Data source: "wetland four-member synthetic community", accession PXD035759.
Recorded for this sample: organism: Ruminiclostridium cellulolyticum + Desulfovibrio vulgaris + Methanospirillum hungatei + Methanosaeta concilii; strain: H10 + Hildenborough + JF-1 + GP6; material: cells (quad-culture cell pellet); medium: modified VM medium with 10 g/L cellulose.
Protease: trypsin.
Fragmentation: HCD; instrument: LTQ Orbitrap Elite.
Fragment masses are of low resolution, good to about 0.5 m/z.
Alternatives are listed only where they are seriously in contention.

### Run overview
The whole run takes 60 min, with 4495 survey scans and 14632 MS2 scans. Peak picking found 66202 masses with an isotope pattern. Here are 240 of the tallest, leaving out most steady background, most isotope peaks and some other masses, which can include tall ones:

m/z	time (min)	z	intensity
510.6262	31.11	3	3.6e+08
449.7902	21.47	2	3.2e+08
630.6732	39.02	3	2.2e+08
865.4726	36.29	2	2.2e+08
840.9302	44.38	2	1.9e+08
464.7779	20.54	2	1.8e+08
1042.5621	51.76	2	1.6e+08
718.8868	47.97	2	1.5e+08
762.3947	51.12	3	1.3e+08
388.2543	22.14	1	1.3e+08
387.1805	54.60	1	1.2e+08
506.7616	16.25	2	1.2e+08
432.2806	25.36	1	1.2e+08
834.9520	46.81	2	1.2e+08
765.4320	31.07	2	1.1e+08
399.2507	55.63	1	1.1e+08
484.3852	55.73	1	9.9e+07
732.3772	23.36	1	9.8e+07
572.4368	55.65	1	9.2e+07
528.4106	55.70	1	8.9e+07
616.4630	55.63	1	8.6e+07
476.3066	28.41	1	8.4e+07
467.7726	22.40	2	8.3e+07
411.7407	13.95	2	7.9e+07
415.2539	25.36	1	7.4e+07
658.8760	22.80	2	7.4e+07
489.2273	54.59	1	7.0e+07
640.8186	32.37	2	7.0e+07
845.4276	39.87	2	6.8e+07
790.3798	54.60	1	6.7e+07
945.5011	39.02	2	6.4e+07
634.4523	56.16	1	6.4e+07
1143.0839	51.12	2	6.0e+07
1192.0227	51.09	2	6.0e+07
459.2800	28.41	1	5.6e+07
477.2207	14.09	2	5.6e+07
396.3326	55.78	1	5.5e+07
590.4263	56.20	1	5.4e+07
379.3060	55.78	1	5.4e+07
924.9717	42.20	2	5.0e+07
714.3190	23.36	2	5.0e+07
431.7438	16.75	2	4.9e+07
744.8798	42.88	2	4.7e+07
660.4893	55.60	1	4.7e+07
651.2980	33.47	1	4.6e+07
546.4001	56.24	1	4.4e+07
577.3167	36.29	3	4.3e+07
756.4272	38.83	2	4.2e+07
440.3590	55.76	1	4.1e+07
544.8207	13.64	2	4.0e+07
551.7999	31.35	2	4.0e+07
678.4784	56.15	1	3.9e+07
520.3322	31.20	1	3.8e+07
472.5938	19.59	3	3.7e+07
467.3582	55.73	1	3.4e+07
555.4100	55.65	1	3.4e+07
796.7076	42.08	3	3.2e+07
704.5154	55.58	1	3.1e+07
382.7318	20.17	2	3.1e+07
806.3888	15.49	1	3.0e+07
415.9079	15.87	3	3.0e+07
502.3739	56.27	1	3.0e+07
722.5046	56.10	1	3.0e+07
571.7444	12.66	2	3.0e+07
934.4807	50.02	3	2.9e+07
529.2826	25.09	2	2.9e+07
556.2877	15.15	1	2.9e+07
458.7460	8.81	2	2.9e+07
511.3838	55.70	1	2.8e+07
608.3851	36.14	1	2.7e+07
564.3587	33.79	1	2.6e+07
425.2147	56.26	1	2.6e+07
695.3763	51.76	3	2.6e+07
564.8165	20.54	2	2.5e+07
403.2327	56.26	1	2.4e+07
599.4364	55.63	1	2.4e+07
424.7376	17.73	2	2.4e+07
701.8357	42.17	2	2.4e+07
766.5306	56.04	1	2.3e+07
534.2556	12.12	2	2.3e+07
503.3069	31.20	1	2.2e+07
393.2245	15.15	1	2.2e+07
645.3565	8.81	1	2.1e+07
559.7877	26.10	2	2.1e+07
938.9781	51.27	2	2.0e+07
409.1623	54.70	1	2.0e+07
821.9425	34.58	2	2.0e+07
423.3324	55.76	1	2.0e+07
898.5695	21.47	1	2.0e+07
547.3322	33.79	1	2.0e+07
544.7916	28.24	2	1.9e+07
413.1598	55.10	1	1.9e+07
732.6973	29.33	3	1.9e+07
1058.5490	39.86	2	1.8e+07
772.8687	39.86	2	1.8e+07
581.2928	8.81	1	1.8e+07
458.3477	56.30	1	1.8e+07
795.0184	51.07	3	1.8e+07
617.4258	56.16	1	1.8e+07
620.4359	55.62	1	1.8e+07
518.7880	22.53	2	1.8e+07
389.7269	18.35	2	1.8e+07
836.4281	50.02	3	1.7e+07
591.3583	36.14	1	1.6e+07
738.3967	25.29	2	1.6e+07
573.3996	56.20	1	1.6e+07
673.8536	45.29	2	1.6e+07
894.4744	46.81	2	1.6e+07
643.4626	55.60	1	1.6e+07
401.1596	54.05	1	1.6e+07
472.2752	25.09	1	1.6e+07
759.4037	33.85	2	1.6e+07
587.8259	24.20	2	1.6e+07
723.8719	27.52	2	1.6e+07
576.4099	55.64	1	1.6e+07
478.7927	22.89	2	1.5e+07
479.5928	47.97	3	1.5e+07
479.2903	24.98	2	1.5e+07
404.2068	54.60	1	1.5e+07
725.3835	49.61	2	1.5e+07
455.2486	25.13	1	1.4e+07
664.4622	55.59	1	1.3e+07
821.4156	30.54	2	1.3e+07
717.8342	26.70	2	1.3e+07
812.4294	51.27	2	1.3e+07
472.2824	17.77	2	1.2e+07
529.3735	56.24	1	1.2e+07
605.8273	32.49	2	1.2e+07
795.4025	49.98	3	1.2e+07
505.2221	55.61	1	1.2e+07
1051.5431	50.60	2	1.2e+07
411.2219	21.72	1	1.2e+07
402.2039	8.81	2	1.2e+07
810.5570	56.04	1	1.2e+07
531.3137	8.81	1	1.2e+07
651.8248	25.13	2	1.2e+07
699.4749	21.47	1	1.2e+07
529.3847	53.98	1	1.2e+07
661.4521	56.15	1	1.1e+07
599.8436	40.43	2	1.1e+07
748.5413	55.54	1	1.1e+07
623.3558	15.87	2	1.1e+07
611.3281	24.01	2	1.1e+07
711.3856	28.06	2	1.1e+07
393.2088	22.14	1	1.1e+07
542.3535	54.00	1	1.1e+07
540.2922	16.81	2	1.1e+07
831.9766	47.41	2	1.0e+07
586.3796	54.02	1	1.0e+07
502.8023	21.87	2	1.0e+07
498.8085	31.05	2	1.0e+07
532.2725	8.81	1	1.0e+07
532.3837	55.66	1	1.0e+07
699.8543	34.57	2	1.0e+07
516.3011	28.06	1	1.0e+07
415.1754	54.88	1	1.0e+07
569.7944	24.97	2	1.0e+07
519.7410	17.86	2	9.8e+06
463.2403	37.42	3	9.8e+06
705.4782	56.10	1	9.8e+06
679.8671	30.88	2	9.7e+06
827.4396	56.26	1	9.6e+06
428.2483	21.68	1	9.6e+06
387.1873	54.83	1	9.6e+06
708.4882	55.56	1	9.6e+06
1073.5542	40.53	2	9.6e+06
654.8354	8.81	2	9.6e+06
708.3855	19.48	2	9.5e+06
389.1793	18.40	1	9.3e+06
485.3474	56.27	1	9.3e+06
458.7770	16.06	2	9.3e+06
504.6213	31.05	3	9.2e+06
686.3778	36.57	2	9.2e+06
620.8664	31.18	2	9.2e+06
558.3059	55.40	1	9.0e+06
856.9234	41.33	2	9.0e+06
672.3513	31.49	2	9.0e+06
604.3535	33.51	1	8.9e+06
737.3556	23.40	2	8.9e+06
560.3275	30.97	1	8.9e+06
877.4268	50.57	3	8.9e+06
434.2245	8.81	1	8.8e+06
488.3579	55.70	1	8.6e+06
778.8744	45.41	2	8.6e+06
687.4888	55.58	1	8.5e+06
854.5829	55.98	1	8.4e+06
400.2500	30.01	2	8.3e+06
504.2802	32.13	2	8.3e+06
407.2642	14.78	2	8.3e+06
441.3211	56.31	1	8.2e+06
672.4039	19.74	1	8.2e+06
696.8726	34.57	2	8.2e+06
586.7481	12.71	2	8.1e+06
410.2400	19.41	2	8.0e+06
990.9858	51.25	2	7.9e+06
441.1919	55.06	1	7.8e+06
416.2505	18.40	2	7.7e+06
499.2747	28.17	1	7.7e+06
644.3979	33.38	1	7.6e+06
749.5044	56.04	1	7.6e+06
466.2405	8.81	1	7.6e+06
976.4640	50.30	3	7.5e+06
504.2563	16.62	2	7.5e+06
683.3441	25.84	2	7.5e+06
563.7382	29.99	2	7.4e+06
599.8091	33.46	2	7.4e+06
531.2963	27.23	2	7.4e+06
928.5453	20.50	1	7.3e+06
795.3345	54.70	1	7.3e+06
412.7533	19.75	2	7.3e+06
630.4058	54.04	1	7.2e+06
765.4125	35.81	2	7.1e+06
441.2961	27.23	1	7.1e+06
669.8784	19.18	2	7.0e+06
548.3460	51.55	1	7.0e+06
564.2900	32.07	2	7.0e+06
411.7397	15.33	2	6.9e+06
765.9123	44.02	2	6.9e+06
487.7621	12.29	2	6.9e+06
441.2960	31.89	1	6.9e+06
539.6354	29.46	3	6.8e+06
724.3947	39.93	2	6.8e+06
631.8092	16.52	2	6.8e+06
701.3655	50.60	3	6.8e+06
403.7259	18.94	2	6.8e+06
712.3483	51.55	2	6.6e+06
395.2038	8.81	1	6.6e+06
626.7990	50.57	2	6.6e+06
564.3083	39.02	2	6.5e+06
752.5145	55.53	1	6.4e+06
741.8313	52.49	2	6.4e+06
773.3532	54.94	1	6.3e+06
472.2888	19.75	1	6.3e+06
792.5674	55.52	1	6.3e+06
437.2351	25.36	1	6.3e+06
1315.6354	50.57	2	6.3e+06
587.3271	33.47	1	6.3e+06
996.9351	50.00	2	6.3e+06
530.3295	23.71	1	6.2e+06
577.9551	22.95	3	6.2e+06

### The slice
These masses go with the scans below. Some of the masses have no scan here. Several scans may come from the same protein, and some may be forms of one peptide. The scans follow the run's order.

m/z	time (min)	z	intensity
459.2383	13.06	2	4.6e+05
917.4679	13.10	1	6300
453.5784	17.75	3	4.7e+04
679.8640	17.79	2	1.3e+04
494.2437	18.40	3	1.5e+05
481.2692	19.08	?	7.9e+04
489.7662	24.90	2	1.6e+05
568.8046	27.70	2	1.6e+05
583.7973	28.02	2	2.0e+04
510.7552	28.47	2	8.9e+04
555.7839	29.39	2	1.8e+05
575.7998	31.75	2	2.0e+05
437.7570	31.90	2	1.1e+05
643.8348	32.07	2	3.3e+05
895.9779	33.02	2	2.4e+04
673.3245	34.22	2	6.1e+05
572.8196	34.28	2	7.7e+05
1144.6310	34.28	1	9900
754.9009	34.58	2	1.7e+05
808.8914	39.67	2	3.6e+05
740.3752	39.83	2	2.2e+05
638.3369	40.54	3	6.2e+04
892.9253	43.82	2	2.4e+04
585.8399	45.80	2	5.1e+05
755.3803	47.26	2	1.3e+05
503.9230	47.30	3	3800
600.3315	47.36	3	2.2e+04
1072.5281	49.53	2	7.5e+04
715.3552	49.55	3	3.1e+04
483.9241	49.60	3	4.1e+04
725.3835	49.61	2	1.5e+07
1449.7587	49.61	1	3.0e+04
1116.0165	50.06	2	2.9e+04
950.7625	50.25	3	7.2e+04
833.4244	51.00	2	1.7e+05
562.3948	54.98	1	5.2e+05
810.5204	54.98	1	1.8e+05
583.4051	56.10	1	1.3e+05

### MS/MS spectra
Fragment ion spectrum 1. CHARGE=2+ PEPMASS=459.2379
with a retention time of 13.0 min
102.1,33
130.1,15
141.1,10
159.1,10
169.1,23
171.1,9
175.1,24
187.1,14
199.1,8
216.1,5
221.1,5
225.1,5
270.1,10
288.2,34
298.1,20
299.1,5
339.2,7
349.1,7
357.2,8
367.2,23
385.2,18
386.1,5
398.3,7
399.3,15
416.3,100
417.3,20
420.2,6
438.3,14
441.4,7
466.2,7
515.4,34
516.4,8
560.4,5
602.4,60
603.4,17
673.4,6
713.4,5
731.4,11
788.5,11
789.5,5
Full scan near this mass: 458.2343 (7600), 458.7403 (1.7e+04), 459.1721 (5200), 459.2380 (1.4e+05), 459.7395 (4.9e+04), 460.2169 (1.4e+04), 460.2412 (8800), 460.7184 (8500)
Fragment ions: 175.1 -> y1; 288.2 -> y2; 416.3 -> y3; 515.4 -> y4; 602.4 -> y5; 731.4 -> y6; 788.5 -> y7; 187.1 -> b2; 398.3 -> y3-H2O; 399.3 -> y3-NH3; 713.4 -> y6-H2O; 357.2 -> y6-H2O²⁺; 169.1 -> b2-H2O; 298.1 -> b3-H2O; 385.2 -> b4-H2O; 102.1 -> a1; 159.1 -> a2; 386.1 -> b4-H2O isotope; 417.3 -> y3 isotope; 516.4 -> y4 isotope; 603.4 -> y5 isotope; 789.5 -> y7 isotope
Sequence: EGESVQLR
P(correct): 99%
Source protein: PA14 domain protein (Ccel_2403, B8I5J7)

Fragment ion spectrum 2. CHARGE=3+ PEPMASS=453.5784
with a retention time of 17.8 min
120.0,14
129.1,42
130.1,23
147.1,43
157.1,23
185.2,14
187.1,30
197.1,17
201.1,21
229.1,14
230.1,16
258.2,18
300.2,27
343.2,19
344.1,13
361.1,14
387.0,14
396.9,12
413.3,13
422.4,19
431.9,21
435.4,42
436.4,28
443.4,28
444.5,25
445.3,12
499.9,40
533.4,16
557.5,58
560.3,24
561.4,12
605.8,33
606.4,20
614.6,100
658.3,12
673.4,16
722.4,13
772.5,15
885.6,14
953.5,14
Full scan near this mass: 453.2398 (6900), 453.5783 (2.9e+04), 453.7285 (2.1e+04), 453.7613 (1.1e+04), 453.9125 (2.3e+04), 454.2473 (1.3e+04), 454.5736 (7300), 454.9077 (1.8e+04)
Fragment ions: 147.1 -> y1; 658.3 -> y5; 772.5 -> y6; 387.0 -> y6²⁺; 885.6 -> y7; 443.4 -> y7²⁺; 499.9 -> y8²⁺; 557.5 -> y9²⁺; 614.6 -> y10²⁺; 361.1 -> b3; 129.1 -> y1-H2O; 229.1 -> b2-NH3; 343.2 -> b3-H2O; 258.2 -> y2-NH3 or y6³⁺
Sequence: MNDLLNRQVQK
P(correct): 99%
Source protein: Ferritin (Ccel_0043, B8I3V4)

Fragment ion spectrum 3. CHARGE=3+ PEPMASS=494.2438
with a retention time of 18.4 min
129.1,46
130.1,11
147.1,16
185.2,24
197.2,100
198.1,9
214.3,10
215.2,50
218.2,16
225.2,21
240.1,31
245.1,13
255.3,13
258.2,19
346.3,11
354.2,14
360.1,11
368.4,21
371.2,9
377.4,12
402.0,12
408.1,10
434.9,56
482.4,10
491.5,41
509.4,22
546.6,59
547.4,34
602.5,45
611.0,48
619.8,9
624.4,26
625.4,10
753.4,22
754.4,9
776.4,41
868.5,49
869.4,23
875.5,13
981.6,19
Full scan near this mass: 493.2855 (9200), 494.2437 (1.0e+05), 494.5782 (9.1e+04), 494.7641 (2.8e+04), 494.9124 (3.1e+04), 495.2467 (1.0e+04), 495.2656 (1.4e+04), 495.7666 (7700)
Fragment ions: 147.1 -> y1; 218.2 -> y2; 346.3 -> y3; 509.4 -> y4; 255.3 -> y4²⁺; 624.4 -> y5; 753.4 -> y6; 377.4 -> y6²⁺; 868.5 -> y7; 434.9 -> y7²⁺; 981.6 -> y8; 491.5 -> y8²⁺; 619.8 -> y10²⁺; 129.1 -> y1-H2O; 368.4 -> y6-H2O²⁺; 611.0 -> y10-H2O²⁺; 225.2 -> b2-H2O; 354.2 -> b3-H2O; 215.2 -> a2; 482.4 -> b4-H2O or y8-H2O²⁺; 625.4 -> y5 isotope; 754.4 -> y6 isotope; 869.4 -> y7 isotope
Sequence: EIEQIDEDYKAK
P(correct): 99%
Source protein: Peptidase M23 (Ccel_2905, B8I899)

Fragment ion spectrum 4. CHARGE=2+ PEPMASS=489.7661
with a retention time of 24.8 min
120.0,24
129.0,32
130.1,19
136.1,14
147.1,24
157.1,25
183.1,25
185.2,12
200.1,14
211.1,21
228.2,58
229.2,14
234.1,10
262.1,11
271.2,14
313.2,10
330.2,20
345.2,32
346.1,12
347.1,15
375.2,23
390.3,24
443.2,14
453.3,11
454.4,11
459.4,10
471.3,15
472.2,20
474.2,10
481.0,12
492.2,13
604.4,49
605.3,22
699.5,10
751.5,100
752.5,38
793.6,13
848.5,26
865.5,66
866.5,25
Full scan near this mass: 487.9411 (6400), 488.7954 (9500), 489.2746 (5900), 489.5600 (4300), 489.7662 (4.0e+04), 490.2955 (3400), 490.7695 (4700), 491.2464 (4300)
Fragment ions: 147.1 -> y1; 390.3 -> y3; 604.4 -> y5; 751.5 -> y6; 865.5 -> y7; 228.2 -> b2; 375.2 -> b3; 848.5 -> y7-NH3; 211.1 -> b2-NH3; 471.3 -> b4-NH3; 200.1 -> a2; 481.0 -> prec-H2O²⁺; 120.0 -> imm. F; 605.3 -> y5 isotope; 752.5 -> y6 isotope; 866.5 -> y7 isotope
Sequence: INFLTNEK
P(correct): 99%
Source protein: GCN5-related N-acetyltransferase (Ccel_1088, B8HZU7)

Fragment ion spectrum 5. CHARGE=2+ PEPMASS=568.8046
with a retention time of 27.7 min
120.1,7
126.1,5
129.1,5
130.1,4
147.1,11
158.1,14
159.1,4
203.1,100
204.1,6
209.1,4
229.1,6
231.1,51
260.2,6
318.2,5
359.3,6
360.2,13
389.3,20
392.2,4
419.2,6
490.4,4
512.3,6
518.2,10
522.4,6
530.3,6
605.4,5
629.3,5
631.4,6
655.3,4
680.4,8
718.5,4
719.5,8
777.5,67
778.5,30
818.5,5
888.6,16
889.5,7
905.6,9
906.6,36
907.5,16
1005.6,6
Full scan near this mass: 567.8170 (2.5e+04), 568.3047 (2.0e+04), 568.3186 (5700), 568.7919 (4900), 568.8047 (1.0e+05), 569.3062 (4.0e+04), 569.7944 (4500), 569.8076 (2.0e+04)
Fragment ions: 147.1 -> y1; 260.2 -> y2; 359.3 -> y3; 522.4 -> y4; 680.4 -> y6; 777.5 -> y7; 389.3 -> y7²⁺; 906.6 -> y8; 1005.6 -> y9; 231.1 -> b2; 360.2 -> b3; 129.1 -> y1-H2O; 605.4 -> y5-H2O; 888.6 -> y8-H2O; 203.1 -> a2; 778.5 -> y7 isotope; 907.5 -> y8 isotope
Sequence: MVEPGTYVIK
P(correct): 99%
Source protein: Endoglucanase C (celCCC, P37699)

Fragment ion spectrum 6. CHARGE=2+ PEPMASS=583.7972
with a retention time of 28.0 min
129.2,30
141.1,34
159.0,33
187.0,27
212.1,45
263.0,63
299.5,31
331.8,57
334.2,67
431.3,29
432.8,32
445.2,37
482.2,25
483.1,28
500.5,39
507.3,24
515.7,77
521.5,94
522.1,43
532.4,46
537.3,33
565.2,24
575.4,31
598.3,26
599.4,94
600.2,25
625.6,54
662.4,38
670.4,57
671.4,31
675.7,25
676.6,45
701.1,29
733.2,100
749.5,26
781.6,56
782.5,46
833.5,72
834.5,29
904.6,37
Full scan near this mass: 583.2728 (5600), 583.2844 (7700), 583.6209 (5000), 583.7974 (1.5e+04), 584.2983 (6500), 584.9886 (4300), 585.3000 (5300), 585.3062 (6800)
Fragment ions: 599.4 -> y5; 670.4 -> y6; 833.5 -> y7; 904.6 -> y8; 263.0 -> b2; 334.2 -> b3; 600.2 -> y5 isotope; 671.4 -> y6 isotope; 834.5 -> y7 isotope
Sequence: M(ox)DAYAPTLIR
P(correct): 90%
Source protein: Hydro-lyase, Fe-S type, tartrate/fumarate subfamily, beta subunit (Ccel_2421, B8I5L5)

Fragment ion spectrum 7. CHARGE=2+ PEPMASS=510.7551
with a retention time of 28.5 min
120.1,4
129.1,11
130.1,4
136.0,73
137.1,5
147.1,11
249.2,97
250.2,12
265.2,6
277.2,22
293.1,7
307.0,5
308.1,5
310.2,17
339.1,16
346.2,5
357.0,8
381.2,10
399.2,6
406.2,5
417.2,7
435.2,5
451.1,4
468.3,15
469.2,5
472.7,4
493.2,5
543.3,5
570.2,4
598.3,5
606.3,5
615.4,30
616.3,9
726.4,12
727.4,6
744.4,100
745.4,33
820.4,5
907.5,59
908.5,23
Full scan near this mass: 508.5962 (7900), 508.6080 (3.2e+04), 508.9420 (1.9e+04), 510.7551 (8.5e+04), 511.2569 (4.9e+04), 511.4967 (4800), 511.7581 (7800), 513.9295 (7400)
Fragment ions: 147.1 -> y1; 310.2 -> y2; 381.2 -> y3; 468.3 -> y4; 615.4 -> y5; 744.4 -> y6; 907.5 -> y7; 277.2 -> b2; 406.2 -> b3; 129.1 -> y1-H2O; 293.1 -> y2-NH3; 598.3 -> y5-NH3; 726.4 -> y6-H2O; 249.2 -> a2; 120.1 -> imm. F; 136.0 -> imm. Y; 469.2 -> y4 isotope; 616.3 -> y5 isotope; 745.4 -> y6 isotope; 908.5 -> y7 isotope
Sequence: LYEFSAYK
P(correct): 99%
Source protein: PA14 domain protein (Ccel_2403, B8I5J7)

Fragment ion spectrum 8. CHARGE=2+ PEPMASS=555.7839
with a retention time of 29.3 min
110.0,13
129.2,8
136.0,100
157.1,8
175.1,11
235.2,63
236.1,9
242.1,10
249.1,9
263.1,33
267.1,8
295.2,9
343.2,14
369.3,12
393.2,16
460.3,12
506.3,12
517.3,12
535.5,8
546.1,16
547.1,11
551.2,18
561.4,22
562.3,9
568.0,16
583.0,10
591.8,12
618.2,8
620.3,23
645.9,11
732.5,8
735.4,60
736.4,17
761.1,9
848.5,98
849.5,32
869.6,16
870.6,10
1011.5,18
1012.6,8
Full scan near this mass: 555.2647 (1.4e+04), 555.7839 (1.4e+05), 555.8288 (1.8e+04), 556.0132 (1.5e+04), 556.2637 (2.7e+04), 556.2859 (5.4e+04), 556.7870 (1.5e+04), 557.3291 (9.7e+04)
Fragment ions: 175.1 -> y1; 393.2 -> y3; 506.3 -> y4; 620.3 -> y5; 735.4 -> y6; 848.5 -> y7; 1011.5 -> y8; 263.1 -> b2; 157.1 -> y1-H2O; 235.2 -> a2; 136.0 -> imm. Y; 736.4 -> y6 isotope; 849.5 -> y7 isotope; 1012.6 -> y8 isotope
Sequence: VYIDNISMR
P(correct): 99%
Source protein: GCN5-related N-acetyltransferase (Ccel_1088, B8HZU7)

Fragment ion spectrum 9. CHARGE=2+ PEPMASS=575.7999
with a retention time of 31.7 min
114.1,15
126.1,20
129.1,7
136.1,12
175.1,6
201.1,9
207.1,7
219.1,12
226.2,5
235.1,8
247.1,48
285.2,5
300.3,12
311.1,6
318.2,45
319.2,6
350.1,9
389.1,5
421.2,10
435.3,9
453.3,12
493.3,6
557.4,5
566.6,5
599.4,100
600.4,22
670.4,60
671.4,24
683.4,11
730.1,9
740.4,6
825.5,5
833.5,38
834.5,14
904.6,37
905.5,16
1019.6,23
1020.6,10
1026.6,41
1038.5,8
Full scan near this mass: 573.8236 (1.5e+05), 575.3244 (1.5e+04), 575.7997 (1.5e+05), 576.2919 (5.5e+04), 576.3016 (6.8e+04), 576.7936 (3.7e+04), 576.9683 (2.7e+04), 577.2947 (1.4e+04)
Against scan 6, this peptide measures about 15.99 Da lighter. The peaks in common include that scan's y5, y6, y7 and y8. Moved by the same mass: that scan's b2 to 247.1, b3 to 318.2.
Fragment ions: 175.1 -> y1; 599.4 -> y5; 300.3 -> y5²⁺; 670.4 -> y6; 833.5 -> y7; 904.6 -> y8; 1019.6 -> y9; 247.1 -> b2; 318.2 -> b3; 219.1 -> a2; 453.3 -> a4 or y8²⁺; 136.1 -> imm. Y; 600.4 -> y5 isotope; 671.4 -> y6 isotope; 834.5 -> y7 isotope; 905.5 -> y8 isotope; 1020.6 -> y9 isotope
Sequence: MDAYAPTLIR
P(correct): 99%
Source protein: Hydro-lyase, Fe-S type, tartrate/fumarate subfamily, beta subunit (Ccel_2421, B8I5L5)

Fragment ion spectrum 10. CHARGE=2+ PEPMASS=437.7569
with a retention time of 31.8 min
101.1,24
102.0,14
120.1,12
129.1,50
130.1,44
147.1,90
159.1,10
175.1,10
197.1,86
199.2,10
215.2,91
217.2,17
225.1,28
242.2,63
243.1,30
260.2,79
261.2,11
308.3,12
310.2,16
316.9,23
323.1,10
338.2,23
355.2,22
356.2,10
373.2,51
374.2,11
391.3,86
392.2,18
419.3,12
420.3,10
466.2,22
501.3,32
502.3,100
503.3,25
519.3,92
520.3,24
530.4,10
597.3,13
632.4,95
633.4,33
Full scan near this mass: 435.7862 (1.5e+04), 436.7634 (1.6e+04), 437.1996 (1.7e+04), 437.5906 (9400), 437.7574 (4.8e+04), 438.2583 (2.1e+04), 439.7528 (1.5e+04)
Fragment ions: 147.1 -> y1; 260.2 -> y2; 391.3 -> y3; 519.3 -> y4; 632.4 -> y5; 316.9 -> y5²⁺; 356.2 -> b3; 129.1 -> y1-H2O; 242.2 -> y2-H2O; 225.1 -> b2-H2O; 338.2 -> b3-H2O; 466.2 -> b4-H2O; 597.3 -> b5-H2O; 215.2 -> a2; 373.2 -> y3-H2O or y6²⁺; 392.2 -> y3 isotope; 520.3 -> y4 isotope; 633.4 -> y5 isotope
Sequence: ELIQMLK
P(correct): 90%

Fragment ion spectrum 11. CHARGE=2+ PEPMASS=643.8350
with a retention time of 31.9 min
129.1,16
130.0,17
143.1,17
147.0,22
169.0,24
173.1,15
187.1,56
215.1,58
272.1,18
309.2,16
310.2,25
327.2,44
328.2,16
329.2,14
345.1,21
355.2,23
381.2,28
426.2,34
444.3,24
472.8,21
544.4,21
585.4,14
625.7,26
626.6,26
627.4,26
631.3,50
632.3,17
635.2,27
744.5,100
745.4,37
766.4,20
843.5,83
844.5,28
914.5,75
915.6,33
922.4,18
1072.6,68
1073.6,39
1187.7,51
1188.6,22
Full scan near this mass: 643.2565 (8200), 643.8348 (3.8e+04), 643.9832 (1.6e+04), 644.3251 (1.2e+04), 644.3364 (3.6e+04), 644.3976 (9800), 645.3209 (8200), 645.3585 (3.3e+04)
Fragment ions: 147.0 -> y1; 310.2 -> y2; 381.2 -> y3; 544.4 -> y4; 631.3 -> y5; 744.5 -> y6; 843.5 -> y7; 914.5 -> y8; 1072.6 -> y10; 1187.7 -> y11; 215.1 -> b2; 272.1 -> b3; 444.3 -> b5; 129.1 -> y1-H2O; 130.0 -> y1-NH3; 585.4 -> y11-H2O²⁺; 355.2 -> b4-H2O; 426.2 -> b5-H2O; 187.1 -> a2; 345.1 -> a4; 635.2 -> prec-H2O²⁺; 632.3 -> y5 isotope; 745.4 -> y6 isotope; 844.5 -> y7 isotope; 915.6 -> y8 isotope; 1073.6 -> y10 isotope; 1188.6 -> y11 isotope
Sequence: VDGTAVISYAYK
P(correct): 99%
Source protein: Germination protein YpeB (Ccel_0036, B8I3U7)

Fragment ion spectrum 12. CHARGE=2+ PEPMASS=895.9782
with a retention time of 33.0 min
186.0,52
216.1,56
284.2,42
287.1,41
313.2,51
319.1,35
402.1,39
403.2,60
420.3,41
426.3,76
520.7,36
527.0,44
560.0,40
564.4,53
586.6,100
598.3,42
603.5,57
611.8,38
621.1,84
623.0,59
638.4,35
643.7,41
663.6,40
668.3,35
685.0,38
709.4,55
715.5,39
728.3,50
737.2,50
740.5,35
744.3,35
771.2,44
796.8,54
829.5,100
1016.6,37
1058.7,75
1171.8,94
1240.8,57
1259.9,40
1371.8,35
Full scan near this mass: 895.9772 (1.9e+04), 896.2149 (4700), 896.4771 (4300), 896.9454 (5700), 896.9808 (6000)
Fragment ions: 319.1 -> y3; 420.3 -> y4; 313.2 -> b3; 426.3 -> b4; 1058.7 -> b10; 1171.8 -> b11; 586.6 -> b11²⁺; 1371.8 -> b13; 737.2 -> b14²⁺; 638.4 -> b6-NH3; 1240.8 -> b12-H2O
Sequence: KAILTQTTSNISLTNAD
P(correct): 99%
Source protein: Endoglucanase C (celCCC, P37699)

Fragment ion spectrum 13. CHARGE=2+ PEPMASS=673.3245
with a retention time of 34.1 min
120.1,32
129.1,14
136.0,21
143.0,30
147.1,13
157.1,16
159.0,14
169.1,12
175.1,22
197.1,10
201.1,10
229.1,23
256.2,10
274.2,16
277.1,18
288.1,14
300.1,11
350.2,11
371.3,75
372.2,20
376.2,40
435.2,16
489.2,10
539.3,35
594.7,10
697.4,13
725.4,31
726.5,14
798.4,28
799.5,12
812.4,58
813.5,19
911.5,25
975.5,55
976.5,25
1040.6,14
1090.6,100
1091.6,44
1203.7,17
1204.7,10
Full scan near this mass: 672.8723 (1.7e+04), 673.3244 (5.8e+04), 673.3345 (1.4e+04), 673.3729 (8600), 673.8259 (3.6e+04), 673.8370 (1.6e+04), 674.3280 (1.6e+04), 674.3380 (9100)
Fragment ions: 147.1 -> y1; 376.2 -> y4; 539.3 -> y5; 725.4 -> y6; 812.4 -> y7; 975.5 -> y8; 1090.6 -> y9; 1203.7 -> y10; 256.2 -> b3; 371.3 -> b4; 129.1 -> y1-H2O; 201.1 -> y2-NH3; 136.0 -> imm. Y; 159.0 -> imm. W; 372.2 -> b4 isotope; 726.5 -> y6 isotope; 813.5 -> y7 isotope; 976.5 -> y8 isotope; 1091.6 -> y9 isotope; 1204.7 -> y10 isotope
Sequence: AAIDYSWYGTAK
P(correct): 99%
Source protein: Endoglucanase C (celCCC, P37699)

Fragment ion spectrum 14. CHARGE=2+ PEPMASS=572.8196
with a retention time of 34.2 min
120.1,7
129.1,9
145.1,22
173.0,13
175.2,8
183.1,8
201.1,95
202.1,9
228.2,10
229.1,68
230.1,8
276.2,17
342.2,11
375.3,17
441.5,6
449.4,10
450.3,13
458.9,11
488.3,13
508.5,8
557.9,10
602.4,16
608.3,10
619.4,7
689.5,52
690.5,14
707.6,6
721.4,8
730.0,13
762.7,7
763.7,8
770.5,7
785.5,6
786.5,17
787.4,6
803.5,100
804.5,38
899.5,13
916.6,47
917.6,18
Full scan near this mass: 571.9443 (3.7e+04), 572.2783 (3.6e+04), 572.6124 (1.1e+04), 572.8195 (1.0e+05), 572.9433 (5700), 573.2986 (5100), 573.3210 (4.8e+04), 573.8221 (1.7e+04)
Fragment ions: 175.2 -> y1; 276.2 -> y2; 375.3 -> y3; 488.3 -> y4; 602.4 -> y5; 689.5 -> y6; 803.5 -> y7; 916.6 -> y8; 458.9 -> y8²⁺; 229.1 -> b2; 342.2 -> b3; 770.5 -> b7; 785.5 -> y7-H2O; 786.5 -> y7-NH3; 899.5 -> y8-NH3; 201.1 -> a2; 690.5 -> y6 isotope; 787.4 -> y7-NH3 isotope; 804.5 -> y7 isotope; 917.6 -> y8 isotope
Sequence: DLLNSNLVTR
P(correct): 99%
Source protein: ATP-dependent DNA helicase (Ccel_0373, B8I5U1)

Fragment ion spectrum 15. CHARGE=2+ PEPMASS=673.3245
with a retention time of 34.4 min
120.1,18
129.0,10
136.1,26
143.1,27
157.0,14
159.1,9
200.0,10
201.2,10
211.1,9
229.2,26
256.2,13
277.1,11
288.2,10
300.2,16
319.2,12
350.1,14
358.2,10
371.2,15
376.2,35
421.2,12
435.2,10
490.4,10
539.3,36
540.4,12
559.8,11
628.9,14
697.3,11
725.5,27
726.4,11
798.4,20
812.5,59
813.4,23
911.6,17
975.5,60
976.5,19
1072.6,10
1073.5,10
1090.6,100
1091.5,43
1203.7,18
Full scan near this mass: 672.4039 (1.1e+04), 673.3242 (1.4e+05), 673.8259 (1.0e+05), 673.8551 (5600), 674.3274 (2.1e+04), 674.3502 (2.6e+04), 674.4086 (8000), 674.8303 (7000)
The same precursor as scan 13 and at about the same time. Shared peaks include scan 13's b4, y4, y5, y6, y7, y8, y9 and y10.
Fragment ions: 319.2 -> y3; 376.2 -> y4; 539.3 -> y5; 725.5 -> y6; 812.5 -> y7; 975.5 -> y8; 1090.6 -> y9; 1203.7 -> y10; 143.1 -> b2; 256.2 -> b3; 371.2 -> b4; 201.2 -> y2-NH3; 358.2 -> y4-H2O; 1072.6 -> y9-H2O; 628.9 -> y11-H2O²⁺; 136.1 -> imm. Y; 159.1 -> imm. W; 540.4 -> y5 isotope; 726.4 -> y6 isotope; 813.4 -> y7 isotope; 976.5 -> y8 isotope; 1091.5 -> y9 isotope
Sequence: AAIDYSWYGTAK
P(correct): 99%
Source protein: Endoglucanase C (celCCC, P37699)

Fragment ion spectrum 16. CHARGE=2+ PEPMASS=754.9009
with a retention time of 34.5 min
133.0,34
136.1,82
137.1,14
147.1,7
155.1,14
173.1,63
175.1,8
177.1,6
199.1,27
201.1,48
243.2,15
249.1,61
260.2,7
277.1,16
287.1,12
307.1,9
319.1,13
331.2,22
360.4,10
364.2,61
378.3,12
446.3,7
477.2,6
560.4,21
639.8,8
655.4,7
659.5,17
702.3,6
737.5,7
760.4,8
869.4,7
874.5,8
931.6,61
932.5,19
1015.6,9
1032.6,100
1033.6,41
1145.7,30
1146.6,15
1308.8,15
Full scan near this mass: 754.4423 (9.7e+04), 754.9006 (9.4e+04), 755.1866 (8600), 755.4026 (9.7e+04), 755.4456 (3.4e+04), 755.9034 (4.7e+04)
Fragment ions: 147.1 -> y1; 260.2 -> y2; 331.2 -> y3; 446.3 -> y4; 659.5 -> y6; 760.4 -> y7; 874.5 -> y8; 931.6 -> y9; 1032.6 -> y10; 1145.7 -> y11; 1308.8 -> y12; 201.1 -> b2; 364.2 -> b3; 477.2 -> b4; 243.2 -> y2-NH3; 1015.6 -> y10-NH3; 702.3 -> y13-H2O²⁺; 173.1 -> a2; 560.4 -> y5 or b5-H2O; 136.1 -> imm. Y; 1033.6 -> y10 isotope; 1146.6 -> y11 isotope
Sequence: SIYITGNTVNDALK
P(correct): 99%
Source protein: UDP-N-acetylglucosamine 2-epimerase (non-hydrolyzing) (Ccel_0262, B8I569)

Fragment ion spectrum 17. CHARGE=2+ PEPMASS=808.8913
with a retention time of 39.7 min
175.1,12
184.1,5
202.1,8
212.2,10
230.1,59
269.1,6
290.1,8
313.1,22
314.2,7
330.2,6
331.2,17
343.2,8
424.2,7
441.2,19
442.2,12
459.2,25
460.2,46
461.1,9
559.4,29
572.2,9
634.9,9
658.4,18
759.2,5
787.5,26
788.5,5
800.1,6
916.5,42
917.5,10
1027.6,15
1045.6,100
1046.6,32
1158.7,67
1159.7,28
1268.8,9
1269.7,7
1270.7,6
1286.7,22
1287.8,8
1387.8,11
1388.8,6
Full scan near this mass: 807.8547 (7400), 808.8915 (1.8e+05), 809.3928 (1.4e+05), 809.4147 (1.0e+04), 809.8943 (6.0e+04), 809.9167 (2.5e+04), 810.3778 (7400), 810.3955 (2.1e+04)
Fragment ions: 175.1 -> y1; 290.1 -> y2; 460.2 -> y4; 559.4 -> y5; 658.4 -> y6; 787.5 -> y7; 916.5 -> y8; 1045.6 -> y9; 1158.7 -> y10; 1286.7 -> y11; 1387.8 -> y12; 230.1 -> b2; 331.2 -> b3; 459.2 -> b4; 572.2 -> b5; 1027.6 -> y9-H2O; 634.9 -> y11-H2O²⁺; 212.2 -> b2-H2O; 313.1 -> b3-H2O; 441.2 -> b4-H2O; 202.1 -> a2; 800.1 -> prec-H2O²⁺; 461.1 -> y4 isotope; 788.5 -> y7 isotope; 917.5 -> y8 isotope; 1046.6 -> y9 isotope; 1159.7 -> y10 isotope; 1287.8 -> y11 isotope; 1388.8 -> y12 isotope
Sequence: NDTQIEEEVVGLDR
P(correct): 99%
Source protein: Polysaccharide deacetylase (Ccel_0571, B8I728)

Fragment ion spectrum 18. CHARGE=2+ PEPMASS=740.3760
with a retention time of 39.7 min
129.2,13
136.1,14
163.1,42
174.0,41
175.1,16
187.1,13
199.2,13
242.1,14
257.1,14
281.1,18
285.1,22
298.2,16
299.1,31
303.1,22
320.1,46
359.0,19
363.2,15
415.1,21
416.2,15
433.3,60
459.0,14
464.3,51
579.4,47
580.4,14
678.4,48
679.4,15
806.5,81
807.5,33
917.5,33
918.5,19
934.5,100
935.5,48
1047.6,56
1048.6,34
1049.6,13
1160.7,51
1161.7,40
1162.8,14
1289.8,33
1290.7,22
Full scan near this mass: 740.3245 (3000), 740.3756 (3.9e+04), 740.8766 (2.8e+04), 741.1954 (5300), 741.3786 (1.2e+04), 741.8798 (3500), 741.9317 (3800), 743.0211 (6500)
Fragment ions: nothing assigned
Sequence: not identified

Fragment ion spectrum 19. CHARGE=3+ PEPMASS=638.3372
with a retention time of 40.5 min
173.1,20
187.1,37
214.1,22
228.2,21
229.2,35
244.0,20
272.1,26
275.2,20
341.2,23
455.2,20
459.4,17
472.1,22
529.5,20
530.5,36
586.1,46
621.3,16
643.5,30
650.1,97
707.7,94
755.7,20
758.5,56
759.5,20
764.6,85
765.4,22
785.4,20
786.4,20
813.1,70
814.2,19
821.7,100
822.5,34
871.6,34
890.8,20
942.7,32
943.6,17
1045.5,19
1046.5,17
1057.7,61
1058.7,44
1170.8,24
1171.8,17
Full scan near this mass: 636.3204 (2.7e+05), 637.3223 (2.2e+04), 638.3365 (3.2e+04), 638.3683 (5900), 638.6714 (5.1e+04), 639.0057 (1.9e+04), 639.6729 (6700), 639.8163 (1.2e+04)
Fragment ions: 275.2 -> y2; 459.4 -> y4; 530.5 -> y5; 643.5 -> y6; 758.5 -> y7; 871.6 -> y8; 942.7 -> y9; 1057.7 -> y10; 529.5 -> y10²⁺; 1170.8 -> y11; 586.1 -> y11²⁺; 621.3 -> y12²⁺; 650.1 -> y13²⁺; 707.7 -> y14²⁺; 764.6 -> y15²⁺; 821.7 -> y16²⁺; 173.1 -> b2; 272.1 -> b3; 472.1 -> y9²⁺ or y14³⁺; 759.5 -> y7 isotope; 943.6 -> y9 isotope; 1058.7 -> y10 isotope; 1171.8 -> y11 isotope
Sequence: GDVNNDGAIDALDIAALKK
P(correct): 99%
Source protein: Endoglucanase C (celCCC, P37699)

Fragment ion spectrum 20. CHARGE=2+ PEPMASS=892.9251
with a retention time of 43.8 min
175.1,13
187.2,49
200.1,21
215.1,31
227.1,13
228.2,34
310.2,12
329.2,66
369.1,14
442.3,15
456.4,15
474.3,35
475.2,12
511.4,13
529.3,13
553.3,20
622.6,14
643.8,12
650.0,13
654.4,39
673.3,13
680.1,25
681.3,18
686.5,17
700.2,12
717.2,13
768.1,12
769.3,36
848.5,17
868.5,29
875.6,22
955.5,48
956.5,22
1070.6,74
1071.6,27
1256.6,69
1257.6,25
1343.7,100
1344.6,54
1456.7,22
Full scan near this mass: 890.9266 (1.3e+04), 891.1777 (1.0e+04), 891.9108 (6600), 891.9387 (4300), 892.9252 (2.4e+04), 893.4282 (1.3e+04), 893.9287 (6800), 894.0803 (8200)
Fragment ions: 175.1 -> y1; 553.3 -> y5; 654.4 -> y6; 769.3 -> y7; 868.5 -> y8; 955.5 -> y9; 1070.6 -> y10; 1256.6 -> y11; 1343.7 -> y12; 1456.7 -> y13; 215.1 -> b2; 329.2 -> b3; 442.3 -> b4; 529.3 -> b5; 511.4 -> b5-H2O; 187.2 -> a2; 956.5 -> y9 isotope; 1071.6 -> y10 isotope; 1257.6 -> y11 isotope; 1344.6 -> y12 isotope
Sequence: TINLSWDSVDTASGYR
P(correct): 99%
Source protein: PA14 domain protein (Ccel_2403, B8I5J7)

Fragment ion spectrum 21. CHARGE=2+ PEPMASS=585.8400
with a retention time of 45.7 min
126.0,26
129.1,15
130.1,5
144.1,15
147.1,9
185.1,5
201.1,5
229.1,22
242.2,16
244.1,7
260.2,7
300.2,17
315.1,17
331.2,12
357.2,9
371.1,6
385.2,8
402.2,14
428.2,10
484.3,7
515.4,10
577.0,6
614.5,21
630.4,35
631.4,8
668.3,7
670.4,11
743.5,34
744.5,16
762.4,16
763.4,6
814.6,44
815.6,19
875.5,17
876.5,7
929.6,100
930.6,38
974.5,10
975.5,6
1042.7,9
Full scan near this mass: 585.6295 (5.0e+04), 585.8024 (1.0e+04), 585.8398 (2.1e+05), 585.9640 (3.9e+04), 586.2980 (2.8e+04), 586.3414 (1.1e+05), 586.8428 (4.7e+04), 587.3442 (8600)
Fragment ions: 147.1 -> y1; 260.2 -> y2; 331.2 -> y3; 402.2 -> y4; 515.4 -> y5; 630.4 -> y6; 743.5 -> y7; 814.6 -> y8; 929.6 -> y9; 1042.7 -> y10; 129.1 -> b2; 242.2 -> b3; 357.2 -> b4; 428.2 -> b5; 385.2 -> y4-NH3; 577.0 -> prec-H2O²⁺; 631.4 -> y6 isotope; 744.5 -> y7 isotope; 815.6 -> y8 isotope; 930.6 -> y9 isotope
Sequence: GAIDALDIAALK
P(correct): 99%
Source protein: Endoglucanase C (celCCC, P37699)

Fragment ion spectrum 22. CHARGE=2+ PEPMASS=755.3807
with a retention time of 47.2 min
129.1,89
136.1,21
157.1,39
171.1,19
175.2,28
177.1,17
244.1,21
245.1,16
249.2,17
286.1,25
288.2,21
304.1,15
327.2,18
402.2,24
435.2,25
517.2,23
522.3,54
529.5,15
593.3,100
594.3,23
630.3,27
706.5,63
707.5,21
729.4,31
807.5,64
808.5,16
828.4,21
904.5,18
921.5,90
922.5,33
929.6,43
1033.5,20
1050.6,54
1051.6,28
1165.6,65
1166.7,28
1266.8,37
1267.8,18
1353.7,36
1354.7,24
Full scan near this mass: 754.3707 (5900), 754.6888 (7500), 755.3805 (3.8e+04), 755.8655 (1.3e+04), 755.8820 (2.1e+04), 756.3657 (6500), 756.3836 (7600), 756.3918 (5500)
Fragment ions: 175.2 -> y1; 288.2 -> y2; 435.2 -> y3; 522.3 -> y4; 593.3 -> y5; 706.5 -> y6; 807.5 -> y7; 921.5 -> y8; 1050.6 -> y9; 1165.6 -> y10; 1266.8 -> y11; 1353.7 -> y12; 157.1 -> b2; 244.1 -> b3; 904.5 -> y8-NH3; 1033.5 -> y9-NH3; 327.2 -> b4-H2O; 129.1 -> a2; 594.3 -> y5 isotope; 707.5 -> y6 isotope; 808.5 -> y7 isotope; 922.5 -> y8 isotope; 1051.6 -> y9 isotope; 1166.7 -> y10 isotope; 1267.8 -> y11 isotope; 1354.7 -> y12 isotope
Sequence: GVSTDENTLASFLR
P(correct): 99%
Source protein: Fimbrial assembly family protein (Ccel_2407, B8I5K1)

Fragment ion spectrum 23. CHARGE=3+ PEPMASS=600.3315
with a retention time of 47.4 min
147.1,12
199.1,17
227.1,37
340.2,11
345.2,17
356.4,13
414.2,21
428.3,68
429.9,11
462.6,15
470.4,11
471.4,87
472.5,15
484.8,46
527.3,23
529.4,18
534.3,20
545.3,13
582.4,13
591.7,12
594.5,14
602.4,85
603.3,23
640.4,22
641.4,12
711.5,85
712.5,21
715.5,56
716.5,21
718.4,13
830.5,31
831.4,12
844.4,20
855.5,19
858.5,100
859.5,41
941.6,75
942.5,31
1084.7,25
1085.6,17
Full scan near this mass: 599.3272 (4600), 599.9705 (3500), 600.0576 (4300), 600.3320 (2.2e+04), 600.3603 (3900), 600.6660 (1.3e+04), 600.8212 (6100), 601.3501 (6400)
Fragment ions: 345.2 -> y3; 545.3 -> y5; 602.4 -> y6; 715.5 -> y7; 844.4 -> y8; 941.6 -> y9; 471.4 -> y9²⁺; 414.2 -> b3; 527.3 -> b4; 640.4 -> b5; 711.5 -> b6; 356.4 -> b6²⁺; 858.5 -> b7; 429.9 -> b7²⁺; 1084.7 -> b9; 594.5 -> prec-H2O³⁺; 603.3 -> y6 isotope; 641.4 -> b5 isotope; 712.5 -> b6 isotope; 716.5 -> y7 isotope; 859.5 -> b7 isotope; 942.5 -> y9 isotope; 1085.6 -> b9 isotope
Sequence: RQEIIAFPELGAEAVR
P(correct): 99%
Source protein: Hydro-lyase, Fe-S type, tartrate/fumarate subfamily, beta subunit (Ccel_2421, B8I5L5)

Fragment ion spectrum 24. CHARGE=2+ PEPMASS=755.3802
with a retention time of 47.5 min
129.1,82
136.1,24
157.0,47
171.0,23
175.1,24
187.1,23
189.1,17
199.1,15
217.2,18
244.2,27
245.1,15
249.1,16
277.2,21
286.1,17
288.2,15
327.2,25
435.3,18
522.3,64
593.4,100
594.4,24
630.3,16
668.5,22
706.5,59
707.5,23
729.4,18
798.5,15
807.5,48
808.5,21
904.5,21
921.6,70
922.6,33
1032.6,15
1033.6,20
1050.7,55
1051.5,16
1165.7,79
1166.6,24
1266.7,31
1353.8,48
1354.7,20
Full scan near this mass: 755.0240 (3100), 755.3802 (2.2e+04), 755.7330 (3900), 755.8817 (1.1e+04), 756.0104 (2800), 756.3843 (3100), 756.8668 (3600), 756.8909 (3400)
The same precursor as scan 22 and at about the same time. The peaks in common include scan 22's y5, y6, y7, y8, y9, y10, y11 and y12.
Fragment ions: 175.1 -> y1; 288.2 -> y2; 435.3 -> y3; 522.3 -> y4; 593.4 -> y5; 706.5 -> y6; 807.5 -> y7; 921.6 -> y8; 1050.7 -> y9; 1165.7 -> y10; 1266.7 -> y11; 1353.8 -> y12; 157.0 -> b2; 244.2 -> b3; 904.5 -> y8-NH3; 1032.6 -> y9-H2O; 1033.6 -> y9-NH3; 668.5 -> y12-H2O²⁺; 327.2 -> b4-H2O; 129.1 -> a2; 594.4 -> y5 isotope; 707.5 -> y6 isotope; 808.5 -> y7 isotope; 922.6 -> y8 isotope; 1051.5 -> y9 isotope; 1166.6 -> y10 isotope; 1354.7 -> y12 isotope
Sequence: GVSTDENTLASFLR
P(correct): 99%
Source protein: Fimbrial assembly family protein (Ccel_2407, B8I5K1)

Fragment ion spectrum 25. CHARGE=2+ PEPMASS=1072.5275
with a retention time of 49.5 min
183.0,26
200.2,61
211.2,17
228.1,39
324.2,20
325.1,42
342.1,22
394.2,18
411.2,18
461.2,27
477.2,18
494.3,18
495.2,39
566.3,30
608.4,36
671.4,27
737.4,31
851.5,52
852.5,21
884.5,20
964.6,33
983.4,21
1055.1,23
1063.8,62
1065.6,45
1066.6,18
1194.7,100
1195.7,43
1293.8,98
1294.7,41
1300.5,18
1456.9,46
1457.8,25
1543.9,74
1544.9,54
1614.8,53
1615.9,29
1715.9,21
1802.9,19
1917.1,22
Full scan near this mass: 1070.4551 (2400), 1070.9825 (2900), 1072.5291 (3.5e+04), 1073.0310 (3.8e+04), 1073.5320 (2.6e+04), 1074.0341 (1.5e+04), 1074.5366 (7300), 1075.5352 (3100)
Fragment ions: 461.2 -> y4; 608.4 -> y5; 737.4 -> y6; 964.6 -> y8; 1065.6 -> y9; 1194.7 -> y10; 1293.8 -> y11; 1456.9 -> y12; 1543.9 -> y13; 1614.8 -> y14; 1715.9 -> y15; 1802.9 -> y16; 1917.1 -> y17; 228.1 -> b2; 342.1 -> b3; 211.2 -> b2-NH3; 324.2 -> b3-H2O; 325.1 -> b3-NH3; 411.2 -> b4-H2O; 671.4 -> b7-NH3; 200.2 -> a2; 851.5 -> y7 or b8; 1063.8 -> prec-H2O²⁺; 1066.6 -> y9 isotope; 1195.7 -> y10 isotope; 1294.7 -> y11 isotope; 1457.8 -> y12 isotope; 1544.9 -> y13 isotope; 1615.9 -> y14 isotope
Sequence: QVNSTASYVETLNEFNSLK
P(correct): 98%
Source protein: Fimbrial assembly family protein (Ccel_2407, B8I5K1)

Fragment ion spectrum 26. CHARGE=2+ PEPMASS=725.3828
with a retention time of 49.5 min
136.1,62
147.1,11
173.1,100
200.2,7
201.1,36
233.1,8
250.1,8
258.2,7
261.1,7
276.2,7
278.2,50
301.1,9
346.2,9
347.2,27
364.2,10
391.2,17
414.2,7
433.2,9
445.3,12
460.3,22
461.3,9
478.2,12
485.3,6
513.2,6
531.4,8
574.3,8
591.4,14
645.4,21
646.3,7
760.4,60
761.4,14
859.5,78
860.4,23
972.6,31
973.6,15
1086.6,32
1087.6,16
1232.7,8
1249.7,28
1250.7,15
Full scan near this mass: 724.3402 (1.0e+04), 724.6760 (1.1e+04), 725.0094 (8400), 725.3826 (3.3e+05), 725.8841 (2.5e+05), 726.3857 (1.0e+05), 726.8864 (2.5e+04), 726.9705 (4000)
Fragment ions: 147.1 -> y1; 276.2 -> y2; 347.2 -> y3; 531.4 -> y5; 645.4 -> y6; 760.4 -> y7; 859.5 -> y8; 972.6 -> y9; 1086.6 -> y10; 1249.7 -> y11; 201.1 -> b2; 364.2 -> b3; 478.2 -> b4; 591.4 -> b5; 258.2 -> y2-H2O; 513.2 -> y5-H2O; 1232.7 -> y11-NH3; 346.2 -> b3-H2O; 574.3 -> b5-NH3; 173.1 -> a2; 460.3 -> y4 or b4-H2O; 136.1 -> imm. Y; 646.3 -> y6 isotope; 761.4 -> y7 isotope; 860.4 -> y8 isotope; 1087.6 -> y10 isotope; 1250.7 -> y11 isotope
Sequence: SIYNLVDNALAEK
P(correct): 99%
Source protein: Ferritin (Ccel_0043, B8I3V4)

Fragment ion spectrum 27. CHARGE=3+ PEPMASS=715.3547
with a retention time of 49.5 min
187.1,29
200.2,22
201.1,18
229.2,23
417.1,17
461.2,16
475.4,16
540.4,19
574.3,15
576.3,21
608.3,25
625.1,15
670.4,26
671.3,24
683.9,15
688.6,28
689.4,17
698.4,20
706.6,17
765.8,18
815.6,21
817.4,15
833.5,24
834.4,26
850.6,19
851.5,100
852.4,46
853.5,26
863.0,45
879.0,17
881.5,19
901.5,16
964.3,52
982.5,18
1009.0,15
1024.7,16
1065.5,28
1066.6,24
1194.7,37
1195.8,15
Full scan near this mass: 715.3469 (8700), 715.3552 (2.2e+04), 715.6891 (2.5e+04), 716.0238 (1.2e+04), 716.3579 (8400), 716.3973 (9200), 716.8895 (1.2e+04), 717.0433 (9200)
The same neutral mass as scan 25, at another charge and at about the same time. Recurring here: that scan's y4, y5, y8, y9 and y10.
Fragment ions: 461.2 -> y4; 608.3 -> y5; 964.3 -> y8; 1065.5 -> y9; 1194.7 -> y10; 1009.0 -> y18²⁺; 688.6 -> b7; 540.4 -> b10²⁺; 670.4 -> b7-H2O; 200.2 -> a2; 834.4 -> b8-NH3 or y7-NH3; 851.5 -> y7 or b8; 1066.6 -> y9 isotope; 1195.8 -> y10 isotope
Sequence: QVNSTASYVETLNEFNSLK
P(correct): 99%
Source protein: Fimbrial assembly family protein (Ccel_2407, B8I5K1)

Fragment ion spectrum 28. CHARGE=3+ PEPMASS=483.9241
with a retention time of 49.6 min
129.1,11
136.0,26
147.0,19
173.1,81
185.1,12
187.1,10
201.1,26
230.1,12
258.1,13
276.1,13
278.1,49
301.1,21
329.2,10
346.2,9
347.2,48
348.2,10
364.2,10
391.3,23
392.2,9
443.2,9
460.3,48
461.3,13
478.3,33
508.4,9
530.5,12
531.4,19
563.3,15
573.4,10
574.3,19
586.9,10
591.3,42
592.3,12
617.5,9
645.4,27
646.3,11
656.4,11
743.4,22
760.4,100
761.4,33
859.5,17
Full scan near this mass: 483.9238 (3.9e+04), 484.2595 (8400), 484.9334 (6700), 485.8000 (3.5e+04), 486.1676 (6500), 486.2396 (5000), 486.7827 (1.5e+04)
Same neutral mass as scan 26, in a different charge state and at about the same time. Shared peaks include scan 26's b5, y1, y2, y3, y5, y6, y7 and y8.
Fragment ions: 147.0 -> y1; 276.1 -> y2; 347.2 -> y3; 460.3 -> y4; 531.4 -> y5; 645.4 -> y6; 760.4 -> y7; 859.5 -> y8; 201.1 -> b2; 364.2 -> b3; 591.3 -> b5; 129.1 -> y1-H2O; 258.1 -> y2-H2O; 329.2 -> y3-H2O; 743.4 -> y7-NH3; 573.4 -> b5-H2O; 574.3 -> b5-NH3; 173.1 -> a2; 563.3 -> a5; 346.2 -> b3-H2O or b6²⁺; 136.0 -> imm. Y; 592.3 -> b5 isotope; 646.3 -> y6 isotope; 761.4 -> y7 isotope
Sequence: SIYNLVDNALAEK
P(correct): 99%
Source protein: Ferritin (Ccel_0043, B8I3V4)

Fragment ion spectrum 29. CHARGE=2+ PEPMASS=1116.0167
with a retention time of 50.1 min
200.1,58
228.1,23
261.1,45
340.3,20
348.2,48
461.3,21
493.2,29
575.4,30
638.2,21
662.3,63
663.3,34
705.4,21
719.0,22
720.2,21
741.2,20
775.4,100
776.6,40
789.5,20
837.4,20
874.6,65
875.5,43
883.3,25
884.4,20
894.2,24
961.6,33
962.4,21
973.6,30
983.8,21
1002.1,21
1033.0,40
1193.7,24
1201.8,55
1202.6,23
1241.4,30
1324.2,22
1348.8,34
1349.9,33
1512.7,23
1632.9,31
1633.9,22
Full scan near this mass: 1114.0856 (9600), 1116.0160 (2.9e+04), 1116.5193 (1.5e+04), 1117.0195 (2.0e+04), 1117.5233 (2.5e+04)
Fragment ions: 261.1 -> y2; 348.2 -> y3; 461.3 -> y4; 575.4 -> y5; 662.3 -> y6; 775.4 -> y7; 874.6 -> y8; 973.6 -> y9; 1201.8 -> y11; 1348.8 -> y12; 228.1 -> b2; 883.3 -> b7; 1241.4 -> b10-NH3; 200.1 -> a2; 663.3 -> y6 isotope; 776.6 -> y7 isotope; 875.5 -> y8 isotope; 1202.6 -> y11 isotope; 1349.9 -> y12 isotope
Sequence: NLM(ox)DDDYFNNVVLSNISNK
P(correct): 99%
Source protein: Fimbrial assembly family protein (Ccel_2407, B8I5K1)

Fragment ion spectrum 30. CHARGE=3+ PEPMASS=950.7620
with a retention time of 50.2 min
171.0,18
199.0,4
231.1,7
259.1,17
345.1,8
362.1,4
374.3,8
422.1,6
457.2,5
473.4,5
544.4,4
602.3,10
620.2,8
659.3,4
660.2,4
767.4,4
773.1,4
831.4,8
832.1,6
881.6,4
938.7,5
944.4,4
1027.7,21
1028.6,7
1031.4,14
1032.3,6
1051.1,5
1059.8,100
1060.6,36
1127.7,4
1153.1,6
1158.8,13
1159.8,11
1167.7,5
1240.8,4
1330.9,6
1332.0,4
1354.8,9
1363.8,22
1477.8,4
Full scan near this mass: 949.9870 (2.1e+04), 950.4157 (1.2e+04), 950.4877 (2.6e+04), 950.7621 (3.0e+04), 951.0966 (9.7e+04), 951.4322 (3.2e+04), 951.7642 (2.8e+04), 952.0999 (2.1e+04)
Fragment ions: nothing assigned
Sequence: unidentified

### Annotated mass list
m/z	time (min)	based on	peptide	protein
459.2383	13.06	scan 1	EGESVQLR	PA14 domain protein (B8I5J7)
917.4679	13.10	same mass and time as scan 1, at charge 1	EGESVQLR	PA14 domain protein (B8I5J7)
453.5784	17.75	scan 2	MNDLLNRQVQK	Ferritin (B8I3V4)
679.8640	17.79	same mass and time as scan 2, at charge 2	MNDLLNRQVQK	Ferritin (B8I3V4)
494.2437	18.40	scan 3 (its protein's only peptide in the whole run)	EIEQIDEDYKAK	Peptidase M23 (B8I899) (rests on one peptide)
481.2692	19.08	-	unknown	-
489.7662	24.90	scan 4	INFLTNEK	GCN5-related N-acetyltransferase (B8HZU7)
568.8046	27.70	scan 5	MVEPGTYVIK	celCCC
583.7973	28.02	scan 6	M(ox)DAYAPTLIR	Hydro-lyase, Fe-S type, tartrate/fumarate subfamily, beta subunit (B8I5L5)
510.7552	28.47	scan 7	LYEFSAYK	PA14 domain protein (B8I5J7)
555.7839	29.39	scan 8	VYIDNISMR	GCN5-related N-acetyltransferase (B8HZU7)
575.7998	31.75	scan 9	MDAYAPTLIR	Hydro-lyase, Fe-S type, tartrate/fumarate subfamily, beta subunit (B8I5L5)
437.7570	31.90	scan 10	ELIQMLK	-
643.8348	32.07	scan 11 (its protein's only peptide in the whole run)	VDGTAVISYAYK	Germination protein YpeB (B8I3U7) (rests on one peptide)
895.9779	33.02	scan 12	KAILTQTTSNISLTNAD	celCCC
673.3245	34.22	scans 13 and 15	AAIDYSWYGTAK	celCCC
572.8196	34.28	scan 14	DLLNSNLVTR	ATP-dependent DNA helicase (B8I5U1)
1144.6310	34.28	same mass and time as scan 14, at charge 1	DLLNSNLVTR	ATP-dependent DNA helicase (B8I5U1)
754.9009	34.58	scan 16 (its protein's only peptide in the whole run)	SIYITGNTVNDALK	UDP-N-acetylglucosamine 2-epimerase (non-hydrolyzing) (B8I569) (rests on one peptide)
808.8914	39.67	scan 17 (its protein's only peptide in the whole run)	NDTQIEEEVVGLDR	Polysaccharide deacetylase (B8I728) (rests on one peptide)
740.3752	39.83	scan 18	unknown	-
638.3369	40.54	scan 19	GDVNNDGAIDALDIAALKK	celCCC
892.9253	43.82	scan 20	TINLSWDSVDTASGYR	PA14 domain protein (B8I5J7)
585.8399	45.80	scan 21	GAIDALDIAALK	celCCC
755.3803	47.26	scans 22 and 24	GVSTDENTLASFLR	Fimbrial assembly family protein (B8I5K1)
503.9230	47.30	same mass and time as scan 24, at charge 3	GVSTDENTLASFLR	Fimbrial assembly family protein (B8I5K1)
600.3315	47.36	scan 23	RQEIIAFPELGAEAVR	Hydro-lyase, Fe-S type, tartrate/fumarate subfamily, beta subunit (B8I5L5)
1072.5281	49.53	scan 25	QVNSTASYVETLNEFNSLK	Fimbrial assembly family protein (B8I5K1)
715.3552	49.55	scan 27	QVNSTASYVETLNEFNSLK	Fimbrial assembly family protein (B8I5K1)
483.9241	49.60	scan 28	SIYNLVDNALAEK	Ferritin (B8I3V4)
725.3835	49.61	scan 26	SIYNLVDNALAEK	Ferritin (B8I3V4)
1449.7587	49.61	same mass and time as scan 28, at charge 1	SIYNLVDNALAEK	Ferritin (B8I3V4)
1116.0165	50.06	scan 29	NLM(ox)DDDYFNNVVLSNISNK	Fimbrial assembly family protein (B8I5K1)
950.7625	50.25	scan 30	unknown	-
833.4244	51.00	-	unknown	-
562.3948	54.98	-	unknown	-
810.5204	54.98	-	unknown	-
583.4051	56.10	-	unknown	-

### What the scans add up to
- Scans 1, 7 and 20: 3 peptides of PA14 domain protein (Ccel_2403, B8I5J7). These scans cover residues 126-133, 824-839 and 905-912 of its 1172 residues.
- Scans 2, 26 and 28: 2 peptides of Ferritin (Ccel_0043, B8I3V4). These scans cover residues 6-16 and 100-112 of its 171 residues.
- Scans 4 and 8: 2 peptides of GCN5-related N-acetyltransferase (Ccel_1088, B8HZU7). These scans cover residues 74-81 and 123-131 of its 151 residues.
- Scans 5, 12, 13, 15, 19 and 21: 5 peptides of Endoglucanase C (celCCC, P37699). These scans cover residues 194-203, 287-298 and 405-439 of its 460 residues.
- Scans 6, 9 and 23: 2 peptides of Hydro-lyase, Fe-S type, tartrate/fumarate subfamily, beta subunit (Ccel_2421, B8I5L5). These scans cover residues 84-93 and 137-152 of its 185 residues.
- Scans 22, 24, 25, 27 and 29: 3 peptides of Fimbrial assembly family protein (Ccel_2407, B8I5K1). These scans cover residues 59-77 and 133-165 of its 332 residues.